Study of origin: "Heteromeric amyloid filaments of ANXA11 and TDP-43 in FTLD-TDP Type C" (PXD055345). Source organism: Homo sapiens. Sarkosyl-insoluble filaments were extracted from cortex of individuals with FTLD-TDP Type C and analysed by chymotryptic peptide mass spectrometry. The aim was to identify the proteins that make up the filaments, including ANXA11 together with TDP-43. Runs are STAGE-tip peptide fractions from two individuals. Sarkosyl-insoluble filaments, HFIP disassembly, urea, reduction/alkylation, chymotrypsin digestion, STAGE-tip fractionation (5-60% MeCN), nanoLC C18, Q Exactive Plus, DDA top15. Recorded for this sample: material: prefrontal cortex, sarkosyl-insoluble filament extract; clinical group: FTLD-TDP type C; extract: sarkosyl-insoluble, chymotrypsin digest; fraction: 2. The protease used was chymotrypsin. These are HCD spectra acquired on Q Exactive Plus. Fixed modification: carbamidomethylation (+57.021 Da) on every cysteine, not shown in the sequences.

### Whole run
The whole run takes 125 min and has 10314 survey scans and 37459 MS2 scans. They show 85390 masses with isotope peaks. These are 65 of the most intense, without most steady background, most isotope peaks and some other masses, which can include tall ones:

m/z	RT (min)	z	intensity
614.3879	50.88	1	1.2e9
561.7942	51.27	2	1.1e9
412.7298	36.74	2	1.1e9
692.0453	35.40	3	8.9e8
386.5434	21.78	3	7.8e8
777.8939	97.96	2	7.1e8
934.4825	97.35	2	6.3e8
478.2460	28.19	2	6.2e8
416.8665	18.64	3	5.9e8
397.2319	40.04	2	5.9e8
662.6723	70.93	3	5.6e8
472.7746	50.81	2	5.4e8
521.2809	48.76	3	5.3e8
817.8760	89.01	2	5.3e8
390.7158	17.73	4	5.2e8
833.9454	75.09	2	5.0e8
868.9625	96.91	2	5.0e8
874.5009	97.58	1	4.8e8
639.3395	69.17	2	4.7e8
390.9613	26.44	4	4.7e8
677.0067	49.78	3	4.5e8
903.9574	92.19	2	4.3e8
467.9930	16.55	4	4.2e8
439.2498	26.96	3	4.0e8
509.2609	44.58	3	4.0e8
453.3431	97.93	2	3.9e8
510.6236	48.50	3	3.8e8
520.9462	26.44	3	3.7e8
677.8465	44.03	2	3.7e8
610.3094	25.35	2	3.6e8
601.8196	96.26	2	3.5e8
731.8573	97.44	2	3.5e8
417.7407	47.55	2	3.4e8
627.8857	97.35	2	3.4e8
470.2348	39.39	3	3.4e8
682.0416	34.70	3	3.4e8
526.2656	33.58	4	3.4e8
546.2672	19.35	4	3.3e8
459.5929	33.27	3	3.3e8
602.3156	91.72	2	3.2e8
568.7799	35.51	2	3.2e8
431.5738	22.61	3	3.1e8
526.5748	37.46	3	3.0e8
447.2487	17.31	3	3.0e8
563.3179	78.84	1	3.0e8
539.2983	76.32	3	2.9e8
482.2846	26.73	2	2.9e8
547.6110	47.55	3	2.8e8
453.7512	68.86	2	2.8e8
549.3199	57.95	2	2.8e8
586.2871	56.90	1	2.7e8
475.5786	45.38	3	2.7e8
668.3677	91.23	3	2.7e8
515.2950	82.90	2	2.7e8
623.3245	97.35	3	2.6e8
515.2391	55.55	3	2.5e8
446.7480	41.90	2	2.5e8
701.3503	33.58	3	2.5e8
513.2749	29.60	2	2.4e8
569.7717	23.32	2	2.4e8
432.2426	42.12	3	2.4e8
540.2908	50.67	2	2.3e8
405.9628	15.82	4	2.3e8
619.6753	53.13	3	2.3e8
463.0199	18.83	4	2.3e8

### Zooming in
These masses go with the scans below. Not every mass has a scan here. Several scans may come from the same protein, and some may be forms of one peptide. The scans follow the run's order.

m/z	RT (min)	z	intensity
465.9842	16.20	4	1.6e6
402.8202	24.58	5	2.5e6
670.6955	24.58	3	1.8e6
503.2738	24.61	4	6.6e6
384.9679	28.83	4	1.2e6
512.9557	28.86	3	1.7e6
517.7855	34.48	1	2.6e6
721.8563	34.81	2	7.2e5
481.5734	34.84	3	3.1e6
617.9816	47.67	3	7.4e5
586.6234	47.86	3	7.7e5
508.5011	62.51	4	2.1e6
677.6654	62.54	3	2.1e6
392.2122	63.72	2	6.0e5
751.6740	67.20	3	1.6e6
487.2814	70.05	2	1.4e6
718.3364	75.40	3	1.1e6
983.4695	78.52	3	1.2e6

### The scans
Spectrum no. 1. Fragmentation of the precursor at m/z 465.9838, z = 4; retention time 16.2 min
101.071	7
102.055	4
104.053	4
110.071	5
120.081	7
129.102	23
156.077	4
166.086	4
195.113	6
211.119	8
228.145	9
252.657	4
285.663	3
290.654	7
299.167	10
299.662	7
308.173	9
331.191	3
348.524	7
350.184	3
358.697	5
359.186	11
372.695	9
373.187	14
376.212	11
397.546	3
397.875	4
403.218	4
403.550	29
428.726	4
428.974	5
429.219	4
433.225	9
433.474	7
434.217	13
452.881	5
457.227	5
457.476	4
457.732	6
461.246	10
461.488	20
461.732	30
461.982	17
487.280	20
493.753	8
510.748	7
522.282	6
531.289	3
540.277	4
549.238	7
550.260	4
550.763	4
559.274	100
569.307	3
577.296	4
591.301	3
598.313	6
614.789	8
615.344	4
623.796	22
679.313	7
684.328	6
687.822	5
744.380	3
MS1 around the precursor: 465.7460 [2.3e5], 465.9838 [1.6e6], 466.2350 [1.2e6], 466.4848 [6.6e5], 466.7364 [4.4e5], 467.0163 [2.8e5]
Peaks accounted for: 434.217: y4, 510.748: y9 2+, 559.274: y10 2+ +P, 373.187: y10 3+, 623.796: y11 2+ +E, 687.822: y12 2+ +Q, 228.145: b2 +AR, 359.186: b3 +M, 487.280: b4 +K, 615.344: b5 +Q, 308.173: b5 2+, 744.380: b6 +E, 372.695: b6 2+, 550.763: y10-NH3 2+, 614.789: y11-H2O 2+, 679.313: y12-NH3 2+, 211.119: b2-NH3, 598.313: b5-NH3, 299.167: b5-H2O 2+, 299.662: b5-NH3 2+, 331.191: a3, 461.732: precursor-NH3 4+, 569.307: PVRTD internal, 684.328: PVRTDD internal, 101.071: immonium Q, 102.055: immonium E, 104.053: immonium M, 461.982: precursor-NH3 4+ isotope
Match: ARMKQEPVRTDDGRAM (confident)

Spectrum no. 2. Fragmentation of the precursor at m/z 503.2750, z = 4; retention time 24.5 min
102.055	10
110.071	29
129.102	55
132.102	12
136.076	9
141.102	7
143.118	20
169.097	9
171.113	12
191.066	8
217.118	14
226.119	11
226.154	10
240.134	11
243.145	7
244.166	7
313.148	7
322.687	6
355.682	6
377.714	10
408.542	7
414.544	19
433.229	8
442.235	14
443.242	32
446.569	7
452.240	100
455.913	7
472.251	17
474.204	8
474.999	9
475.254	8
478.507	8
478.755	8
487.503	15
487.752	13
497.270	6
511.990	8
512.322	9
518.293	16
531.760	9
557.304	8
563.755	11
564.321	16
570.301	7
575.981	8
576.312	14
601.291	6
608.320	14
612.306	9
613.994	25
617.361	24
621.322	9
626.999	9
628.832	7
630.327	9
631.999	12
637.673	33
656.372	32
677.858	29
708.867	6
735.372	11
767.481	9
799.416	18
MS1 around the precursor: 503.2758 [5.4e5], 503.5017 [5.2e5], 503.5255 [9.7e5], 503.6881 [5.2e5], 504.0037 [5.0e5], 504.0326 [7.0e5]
Peaks accounted for: 132.102: y1 +L, 518.293: y4 +RTE, 617.361: y5 +V, 377.714: y6 2+ +H, 442.235: y7 2+ +E, 621.322: y10 2+ +RSD, 414.544: y10 3+, 677.858: y11 2+ +L, 452.240: y11 3+, 735.372: y12 2+ +D, 799.416: y13 2+ +K, 575.981: y14 3+ +K, 613.994: y15 3+ +N, 637.673: y16 3+ +A, 478.507: y16 4+, 171.113: b2 +VA, 656.372: b6, 628.832: b11 2+, 626.999: b16 3+, 433.229: y7-H2O 2+, 612.306: y10-H2O 2+, 143.118: a2, 243.145: NK internal, 472.251: DLRS internal, 102.055: immonium E, 110.071: immonium H, 478.755: y16 4+ isotope, 576.312: y14 3+ isotope
Match: VANKKDLRSDEHVRTEL (confident)

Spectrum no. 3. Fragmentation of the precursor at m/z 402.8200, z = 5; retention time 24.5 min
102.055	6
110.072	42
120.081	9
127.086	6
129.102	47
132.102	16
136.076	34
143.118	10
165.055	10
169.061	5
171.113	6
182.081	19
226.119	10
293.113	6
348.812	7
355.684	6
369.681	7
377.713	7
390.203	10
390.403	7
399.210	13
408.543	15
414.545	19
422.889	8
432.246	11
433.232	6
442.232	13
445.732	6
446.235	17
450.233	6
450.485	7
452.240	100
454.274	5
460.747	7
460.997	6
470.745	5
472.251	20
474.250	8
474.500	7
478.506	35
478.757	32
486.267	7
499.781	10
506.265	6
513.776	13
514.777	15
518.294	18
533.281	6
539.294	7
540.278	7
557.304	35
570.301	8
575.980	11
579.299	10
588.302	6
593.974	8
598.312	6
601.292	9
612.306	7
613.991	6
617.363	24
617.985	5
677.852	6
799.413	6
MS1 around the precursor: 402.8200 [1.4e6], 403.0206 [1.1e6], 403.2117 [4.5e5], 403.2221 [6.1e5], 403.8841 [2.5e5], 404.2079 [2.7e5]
Same neutral mass as scan 2, at another charge and at about the same time. Shared peaks include that scan's y6 2+, y7 2+, y10 3+, y11 2+, y11 3+, y13 2+, y14 3+ and y15 3+.
Peaks accounted for: 132.102: y1 +L, 518.294: y4 +RTE, 617.363: y5 +V, 377.713: y6 2+ +H, 442.232: y7 2+ +E, 414.545: y10 3+ +RSD, 677.852: y11 2+ +L, 452.240: y11 3+, 799.413: y13 2+ +KD, 533.281: y13 3+, 575.980: y14 3+ +K, 613.991: y15 3+ +N, 171.113: b2 +VA, 433.232: y7-H2O 2+, 612.306: y10-H2O 2+, 454.274: b8-H2O 2+, 143.118: a2, 472.251: DLRS internal, 486.267: NKKD internal, 102.055: immonium E, 110.072: immonium H
Match: VANKKDLRSDEHVRTEL (confident)

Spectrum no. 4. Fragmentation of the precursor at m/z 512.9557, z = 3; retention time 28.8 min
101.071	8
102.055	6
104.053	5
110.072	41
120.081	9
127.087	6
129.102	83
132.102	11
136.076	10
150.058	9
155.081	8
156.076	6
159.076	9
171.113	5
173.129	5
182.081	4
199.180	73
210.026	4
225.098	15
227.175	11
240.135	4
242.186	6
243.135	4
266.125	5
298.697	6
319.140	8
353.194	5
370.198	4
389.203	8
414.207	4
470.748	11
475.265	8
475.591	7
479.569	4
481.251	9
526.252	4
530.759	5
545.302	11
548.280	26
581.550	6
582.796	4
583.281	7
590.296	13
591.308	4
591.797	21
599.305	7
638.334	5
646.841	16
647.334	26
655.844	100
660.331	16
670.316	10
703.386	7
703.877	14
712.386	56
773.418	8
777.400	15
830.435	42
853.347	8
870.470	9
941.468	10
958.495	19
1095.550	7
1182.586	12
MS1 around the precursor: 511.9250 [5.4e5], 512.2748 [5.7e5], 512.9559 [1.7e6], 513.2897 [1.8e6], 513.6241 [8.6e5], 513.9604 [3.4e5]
Peaks accounted for: 132.102: y1 +L, 389.203: y3 +QE, 545.302: y4 +R, 660.331: y5 +D, 773.418: y6 +L, 830.435: y7 +G, 958.495: y8 +Q, 1095.550: y9 +H, 548.280: y9 2+, 1182.586: y10 +S, 591.797: y10 2+, 655.844: y11 2+ +K, 712.386: y12 2+ +I, 227.175: b2 +II, 703.386: b12 2+, 243.135: y2-H2O, 941.468: y8-NH3, 470.748: y8-H2O 2+, 582.796: y10-H2O 2+, 583.281: y10-NH3 2+, 646.841: y11-H2O 2+, 647.334: y11-NH3 2+, 703.877: y12-NH3 2+, 199.180: a2, 171.113: GL internal, 225.098: SH internal, 242.186: IK internal, 266.125: HQ internal, 353.194: KSH internal, 414.207: RQE internal, 481.251: KSHQ internal, 101.071: immonium Q, 102.055: immonium E, 110.072: immonium H
Match: IIKSHQGLDRQEL (confident)

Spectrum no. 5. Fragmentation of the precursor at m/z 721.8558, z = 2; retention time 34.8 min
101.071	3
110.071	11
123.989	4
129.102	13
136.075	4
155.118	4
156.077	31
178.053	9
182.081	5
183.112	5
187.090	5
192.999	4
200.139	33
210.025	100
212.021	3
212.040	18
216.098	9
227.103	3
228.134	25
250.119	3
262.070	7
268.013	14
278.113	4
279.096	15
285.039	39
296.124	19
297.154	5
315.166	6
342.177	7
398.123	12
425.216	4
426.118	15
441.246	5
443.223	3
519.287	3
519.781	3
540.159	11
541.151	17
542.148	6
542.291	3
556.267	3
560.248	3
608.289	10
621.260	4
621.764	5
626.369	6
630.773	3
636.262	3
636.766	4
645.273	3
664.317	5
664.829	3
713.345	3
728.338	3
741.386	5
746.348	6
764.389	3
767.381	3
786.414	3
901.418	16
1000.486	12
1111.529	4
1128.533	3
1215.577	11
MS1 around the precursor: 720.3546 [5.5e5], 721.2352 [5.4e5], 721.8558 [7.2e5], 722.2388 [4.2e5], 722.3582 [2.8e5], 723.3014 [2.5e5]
Peaks accounted for: 156.077: y1 +H, 342.177: y3 +SV, 441.246: y4 +V, 626.369: y6 +GK, 741.386: y7 +D, 901.418: y8 +C, 1000.486: y9 +V, 1128.533: y10 +Q, 1215.577: y11 +S, 608.289: y11 2+, 664.829: y12 2+ +L, 228.134: b2 +NL, 315.166: b3 +S, 443.223: b4 +Q, 542.291: b5 +V, 1111.529: y10-NH3, 556.267: y10-NH3 2+, 297.154: b3-H2O, 425.216: b4-H2O, 200.139: a2, 713.345: precursor-NH3 2+, 101.071: immonium Q, 110.071: immonium H
Match: NLSQVCDGKVSVH (confident)

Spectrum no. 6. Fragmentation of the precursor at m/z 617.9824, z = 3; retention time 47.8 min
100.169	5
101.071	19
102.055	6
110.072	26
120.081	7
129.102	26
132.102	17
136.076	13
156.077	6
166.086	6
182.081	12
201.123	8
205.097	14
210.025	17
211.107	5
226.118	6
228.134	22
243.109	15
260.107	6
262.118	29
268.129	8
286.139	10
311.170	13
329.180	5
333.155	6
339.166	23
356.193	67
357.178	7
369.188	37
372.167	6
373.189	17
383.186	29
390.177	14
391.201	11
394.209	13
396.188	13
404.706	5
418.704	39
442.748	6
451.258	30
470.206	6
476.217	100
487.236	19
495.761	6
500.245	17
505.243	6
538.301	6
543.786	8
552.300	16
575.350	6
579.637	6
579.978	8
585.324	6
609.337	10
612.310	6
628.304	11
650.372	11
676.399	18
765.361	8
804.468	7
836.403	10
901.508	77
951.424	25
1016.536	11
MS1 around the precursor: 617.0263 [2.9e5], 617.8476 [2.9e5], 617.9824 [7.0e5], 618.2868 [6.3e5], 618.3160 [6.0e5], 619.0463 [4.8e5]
Peaks accounted for: 132.102: y1 +L, 575.350: y5, 676.399: y6 +T, 901.508: y8 +PQ, 451.258: y8 2+, 1016.536: y9 +D, 579.637: y15 3+, 500.245: b4, 628.304: b5 +Q, 765.361: b6 +H, 383.186: b6 2+, 836.403: b7 +A, 418.704: b7 2+, 951.424: b8 +D, 476.217: b8 2+, 442.748: y8-NH3 2+, 211.107: b2-H2O, 201.123: a2, 612.310: precursor-NH3 3+, 226.118: PQ internal, 101.071: immonium Q, 110.072: immonium H
Match: DLRDQHADPQTSRSLL (confident)

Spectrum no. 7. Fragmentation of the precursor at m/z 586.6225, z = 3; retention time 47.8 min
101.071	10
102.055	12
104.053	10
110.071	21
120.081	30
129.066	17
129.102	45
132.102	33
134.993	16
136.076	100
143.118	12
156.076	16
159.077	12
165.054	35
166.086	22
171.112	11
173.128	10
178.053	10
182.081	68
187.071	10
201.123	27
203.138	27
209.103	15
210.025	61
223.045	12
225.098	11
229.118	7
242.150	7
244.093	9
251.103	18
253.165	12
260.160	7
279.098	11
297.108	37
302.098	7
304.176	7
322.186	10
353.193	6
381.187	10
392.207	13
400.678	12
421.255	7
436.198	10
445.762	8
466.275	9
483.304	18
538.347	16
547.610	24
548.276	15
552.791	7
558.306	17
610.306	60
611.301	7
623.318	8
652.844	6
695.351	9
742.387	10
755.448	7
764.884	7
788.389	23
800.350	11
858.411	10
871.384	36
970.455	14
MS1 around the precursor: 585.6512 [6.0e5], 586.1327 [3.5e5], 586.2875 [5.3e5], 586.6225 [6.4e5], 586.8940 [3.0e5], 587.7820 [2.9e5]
Peaks accounted for: 182.081: y1 +Y, 297.108: y2 +D, 755.448: b8, 552.791: b11 2+ +YGE, 610.306: b12 2+ +D, 695.351: b14 2+ +LG, 788.389: b16 2+ +AD, 279.098: y2-H2O, 253.165: b2-NH3, 242.150: LGA internal, 244.093: GAD internal, 302.098: GED internal, 102.055: immonium E, 136.076: immonium Y
Match: LRAKTGGAYGEDLGADY via the M+1 peak (fairly confident)

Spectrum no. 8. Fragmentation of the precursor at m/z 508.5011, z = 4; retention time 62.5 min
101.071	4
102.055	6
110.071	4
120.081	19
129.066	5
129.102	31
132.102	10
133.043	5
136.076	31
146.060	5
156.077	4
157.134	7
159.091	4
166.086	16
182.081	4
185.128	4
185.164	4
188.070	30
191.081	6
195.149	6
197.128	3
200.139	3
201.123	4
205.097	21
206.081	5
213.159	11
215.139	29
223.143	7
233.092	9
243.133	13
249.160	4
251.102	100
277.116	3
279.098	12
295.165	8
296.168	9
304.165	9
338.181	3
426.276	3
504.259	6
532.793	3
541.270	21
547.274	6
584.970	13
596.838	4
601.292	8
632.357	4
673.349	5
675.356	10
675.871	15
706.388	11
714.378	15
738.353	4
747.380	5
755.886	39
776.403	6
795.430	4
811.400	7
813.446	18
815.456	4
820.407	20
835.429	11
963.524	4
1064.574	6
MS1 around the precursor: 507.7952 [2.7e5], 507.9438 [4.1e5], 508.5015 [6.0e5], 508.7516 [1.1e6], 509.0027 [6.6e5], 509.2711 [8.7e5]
Peaks accounted for: 166.086: y1 +F, 706.388: y6, 835.429: y7 +E, 963.524: y8 +K, 1064.574: y9 +T, 532.793: y9 2+, 596.838: y10 2+ +K, 632.357: y11 2+ +A, 675.871: y12 2+ +S, 755.886: y13 2+ +C, 504.259: y13 3+, 820.407: y14 2+ +E, 547.274: y14 3+, 584.970: y15 3+ +L, 279.098: b2 +DY, 747.380: y13-NH3 2+, 811.400: y14-H2O 2+, 251.102: a2, 200.139: AK internal, 215.139: LE-CO internal, 243.133: LE internal, 102.055: immonium E, 120.081: immonium F, 133.043: immonium C(cam), 136.076: immonium Y
Match: DYLECSAKTKEGVREVF (confident)

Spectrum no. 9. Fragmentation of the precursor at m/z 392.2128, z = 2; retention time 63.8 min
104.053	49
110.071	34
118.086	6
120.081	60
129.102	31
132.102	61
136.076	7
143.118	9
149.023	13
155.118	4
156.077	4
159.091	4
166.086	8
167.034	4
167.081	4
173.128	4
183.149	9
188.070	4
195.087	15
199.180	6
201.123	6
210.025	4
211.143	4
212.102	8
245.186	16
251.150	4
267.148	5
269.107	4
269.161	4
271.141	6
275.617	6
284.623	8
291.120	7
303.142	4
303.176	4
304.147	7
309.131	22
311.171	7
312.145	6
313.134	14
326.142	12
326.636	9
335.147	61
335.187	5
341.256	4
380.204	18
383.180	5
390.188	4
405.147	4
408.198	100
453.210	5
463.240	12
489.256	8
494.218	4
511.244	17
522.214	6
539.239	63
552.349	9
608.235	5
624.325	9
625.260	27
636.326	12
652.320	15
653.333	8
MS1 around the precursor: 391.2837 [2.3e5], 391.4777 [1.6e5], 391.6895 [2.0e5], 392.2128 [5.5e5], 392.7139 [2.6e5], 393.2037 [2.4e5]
Peaks accounted for: 132.102: y1 +L, 245.186: y2 +L, 195.087: b2 +HG, 309.131: b3 +N, 408.198: b4 +V, 539.239: b5 +M, 652.320: b6 +L, 291.120: b3-H2O, 390.188: b4-H2O, 522.214: b5-NH3, 380.204: a4, 511.244: a5, 624.325: a6, 271.141: GNV internal, 104.053: immonium M, 110.071: immonium H
Match: HGNVMLL (fairly confident)

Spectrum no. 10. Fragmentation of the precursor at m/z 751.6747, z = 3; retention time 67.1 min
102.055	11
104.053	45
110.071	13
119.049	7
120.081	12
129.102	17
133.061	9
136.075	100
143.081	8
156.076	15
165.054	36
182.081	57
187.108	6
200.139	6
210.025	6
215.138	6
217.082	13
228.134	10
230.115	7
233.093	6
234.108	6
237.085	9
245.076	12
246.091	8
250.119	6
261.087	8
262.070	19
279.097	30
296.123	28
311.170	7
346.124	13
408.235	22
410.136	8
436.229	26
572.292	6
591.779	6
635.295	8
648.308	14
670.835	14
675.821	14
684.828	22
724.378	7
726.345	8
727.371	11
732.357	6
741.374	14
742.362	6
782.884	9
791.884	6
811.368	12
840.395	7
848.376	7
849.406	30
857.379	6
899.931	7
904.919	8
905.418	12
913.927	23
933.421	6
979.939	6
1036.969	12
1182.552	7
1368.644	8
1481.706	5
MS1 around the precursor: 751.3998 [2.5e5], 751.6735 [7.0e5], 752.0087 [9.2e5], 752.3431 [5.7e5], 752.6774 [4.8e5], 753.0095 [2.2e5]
Peaks accounted for: 182.081: y1 +Y, 296.123: y2 +N, 436.229: b4, 648.308: b6 +PD, 811.368: b7 +Y, 1182.552: b10 +KQD, 591.779: b10 2+, 635.295: b11 2+ +S, 1368.644: b12 +V, 684.828: b12 2+, 741.374: b13 2+ +I, 849.406: b15 2+ +TD, 913.927: b16 2+ +E, 279.097: y2-NH3, 410.136: y3-NH3, 675.821: b12-H2O 2+, 732.357: b13-H2O 2+, 782.884: b14-H2O 2+, 840.395: b15-H2O 2+, 904.919: b16-H2O 2+, 905.418: b16-NH3 2+, 408.235: a4, 187.108: SV internal, 215.138: IT internal, 217.082: TD internal, 233.093: EM-CO internal, 245.076: DE internal, 246.091: MN internal, 261.087: EM internal, 346.124: TDE internal, 102.055: immonium E, 104.053: immonium M, 110.071: immonium H, 136.075: immonium Y
Match: IANHPDYKQDSVITDEMNY (confident)

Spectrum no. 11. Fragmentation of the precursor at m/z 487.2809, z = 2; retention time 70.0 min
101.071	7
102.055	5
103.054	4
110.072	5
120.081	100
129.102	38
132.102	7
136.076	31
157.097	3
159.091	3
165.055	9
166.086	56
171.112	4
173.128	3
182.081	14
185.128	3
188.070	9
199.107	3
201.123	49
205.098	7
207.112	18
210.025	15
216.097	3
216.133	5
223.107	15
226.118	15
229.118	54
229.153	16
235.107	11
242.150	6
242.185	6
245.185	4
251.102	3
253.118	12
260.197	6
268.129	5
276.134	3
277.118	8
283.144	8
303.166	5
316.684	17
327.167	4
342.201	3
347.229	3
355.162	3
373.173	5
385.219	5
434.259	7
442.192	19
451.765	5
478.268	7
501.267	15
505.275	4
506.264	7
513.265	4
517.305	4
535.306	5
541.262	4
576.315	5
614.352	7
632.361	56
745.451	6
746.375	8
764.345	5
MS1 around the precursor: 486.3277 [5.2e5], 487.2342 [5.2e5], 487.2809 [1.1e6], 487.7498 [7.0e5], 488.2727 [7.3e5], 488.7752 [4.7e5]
Peaks accounted for: 132.102: y1 +L, 260.197: y2 +K, 347.229: y3 +S, 434.259: y4 +S, 535.306: y5 +T, 632.361: y6 +P, 316.684: y6 2+, 745.451: y7 +I, 229.118: b2 +DL, 342.201: b3 +I, 242.185: y2-H2O, 614.352: y6-H2O, 201.123: a2, 303.166: SSK internal, 373.173: PTSS internal, 501.267: PTSSK internal
Match: DLIPTSSKL (confident)

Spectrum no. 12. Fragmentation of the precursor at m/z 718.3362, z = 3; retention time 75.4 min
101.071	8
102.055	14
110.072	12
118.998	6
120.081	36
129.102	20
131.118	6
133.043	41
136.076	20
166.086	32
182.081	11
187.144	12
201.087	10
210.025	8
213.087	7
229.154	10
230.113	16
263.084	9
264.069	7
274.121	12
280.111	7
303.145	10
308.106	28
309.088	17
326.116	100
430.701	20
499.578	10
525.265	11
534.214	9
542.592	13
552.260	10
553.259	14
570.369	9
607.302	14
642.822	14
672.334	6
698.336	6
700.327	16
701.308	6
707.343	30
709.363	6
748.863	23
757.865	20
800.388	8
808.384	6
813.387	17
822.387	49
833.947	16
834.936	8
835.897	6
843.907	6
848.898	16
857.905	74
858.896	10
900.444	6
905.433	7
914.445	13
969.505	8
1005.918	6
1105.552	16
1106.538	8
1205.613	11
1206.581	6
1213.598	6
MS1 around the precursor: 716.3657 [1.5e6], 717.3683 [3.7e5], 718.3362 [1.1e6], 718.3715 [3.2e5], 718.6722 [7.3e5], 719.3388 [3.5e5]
Peaks accounted for: 166.086: y1 +F, 326.116: y2 +C, 570.369: b5, 1213.598: b11, 607.302: b11 2+, 642.822: b12 2+ +A, 707.343: b13 2+ +E, 757.865: b14 2+ +T, 822.387: b15 2+ +E, 857.905: b16 2+ +A, 914.445: b17 2+ +I, 308.106: y2-H2O, 698.336: b13-H2O 2+, 748.863: b14-H2O 2+, 813.387: b15-H2O 2+, 848.898: b16-H2O 2+, 905.433: b17-H2O 2+, 201.087: EA internal, 274.121: IC internal, 102.055: immonium E, 120.081: immonium F, 133.043: immonium C(cam)
Match: RAKLTPGCEAEAETEAICF (confident)

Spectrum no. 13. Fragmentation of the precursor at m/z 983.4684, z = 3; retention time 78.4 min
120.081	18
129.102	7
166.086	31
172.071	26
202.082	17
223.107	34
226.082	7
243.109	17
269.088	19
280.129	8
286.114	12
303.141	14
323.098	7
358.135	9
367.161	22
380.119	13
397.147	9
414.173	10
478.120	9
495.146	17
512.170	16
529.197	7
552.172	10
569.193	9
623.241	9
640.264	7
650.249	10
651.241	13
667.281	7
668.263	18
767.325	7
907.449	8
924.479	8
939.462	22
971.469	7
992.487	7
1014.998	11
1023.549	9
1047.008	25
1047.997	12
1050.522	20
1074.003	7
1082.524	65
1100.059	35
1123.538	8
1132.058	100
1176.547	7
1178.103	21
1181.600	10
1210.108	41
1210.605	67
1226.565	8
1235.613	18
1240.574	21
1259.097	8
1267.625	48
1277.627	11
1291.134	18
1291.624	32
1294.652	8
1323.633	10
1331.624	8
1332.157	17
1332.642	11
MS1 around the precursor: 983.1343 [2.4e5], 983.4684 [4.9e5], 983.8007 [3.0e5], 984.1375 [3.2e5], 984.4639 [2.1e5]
Peaks accounted for: 166.086: y1 +F, 223.107: y2 +G, 280.129: y3 +G, 367.161: y4 +S, 1240.574: y11, 939.462: y17 2+, 1047.008: y19 2+ +SQ, 1082.524: y20 2+ +A, 1132.058: y21 2+ +V, 1181.600: y22 2+ +V, 1210.108: y23 2+ +G, 1267.625: y24 2+ +D, 172.071: b2 +GN, 286.114: b3 +N, 414.173: b4 +Q, 529.197: b5 +D, 1291.134: b24 2+, 1050.522: y20-CH4SO 2+, 1074.003: y20-NH3 2+, 1100.059: y21-CH4SO 2+, 1123.538: y21-NH3 2+, 1178.103: y23-CH4SO 2+, 1235.613: y24-CH4SO 2+, 1259.097: y24-NH3 2+, 269.088: b3-NH3, 397.147: b4-NH3, 512.170: b5-NH3, 569.193: b6-NH3, 667.281: b7-H2O, 668.263: b7-NH3, 767.325: b8-NH3, 202.082: SGG internal, 243.109: NQ internal, 358.135: NQD internal, 120.081: immonium F, 1210.605: y23 2+ isotope
Match: GNNQDGVVASQPARVVDEREQM(ox)AISGGF via the M+1 peak (confident)

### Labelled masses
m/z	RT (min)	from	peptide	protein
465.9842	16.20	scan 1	ARMKQEPVRTDDGRAM	RHOB
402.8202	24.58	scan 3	VANKKDLRSDEHVRTEL	RHOB
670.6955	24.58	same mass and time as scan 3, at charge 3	VANKKDLRSDEHVRTEL	RHOB
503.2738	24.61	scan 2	VANKKDLRSDEHVRTEL	RHOB
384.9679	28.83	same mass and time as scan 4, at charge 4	IIKSHQGLDRQEL	FASN
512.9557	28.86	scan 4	IIKSHQGLDRQEL	FASN
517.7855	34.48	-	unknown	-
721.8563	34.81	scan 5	NLSQVCDGKVSVH	FASN
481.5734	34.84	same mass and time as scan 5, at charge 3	NLSQVCDGKVSVH	FASN
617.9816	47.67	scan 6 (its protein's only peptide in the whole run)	DLRDQHADPQTSRSLL	RASAL1 (rests on one peptide)
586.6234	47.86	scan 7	LRAKTGGAYGEDLGADY via the M+1 peak	FASN
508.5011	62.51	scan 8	DYLECSAKTKEGVREVF	RHOB
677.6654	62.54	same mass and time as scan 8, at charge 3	DYLECSAKTKEGVREVF	RHOB
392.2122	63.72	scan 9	HGNVMLL	FASN
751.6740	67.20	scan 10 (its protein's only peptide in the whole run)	IANHPDYKQDSVITDEMNY	GCLC (rests on one peptide)
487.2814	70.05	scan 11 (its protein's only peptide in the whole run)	DLIPTSSKL	PRKAG1 (rests on one peptide)
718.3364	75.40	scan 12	RAKLTPGCEAEAETEAICF	FASN
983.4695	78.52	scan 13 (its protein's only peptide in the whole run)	GNNQDGVVASQPARVVDEREQM(ox)AISGGF via the M+1 peak	SNAP25 (rests on one peptide)

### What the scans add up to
- Scans 1, 2, 3 and 8: 3 peptides of Rho-related GTP-binding protein RhoB (RHOB, P62745). These scans cover residues 115-147 and 155-171 of its 196 residues.
- Scans 4, 5, 7, 9 and 12: 5 peptides of Fatty acid synthase (FASN, P49327). These scans cover residues 2352-2370, 2404-2416 and 2440-2475 of its 2511 residues.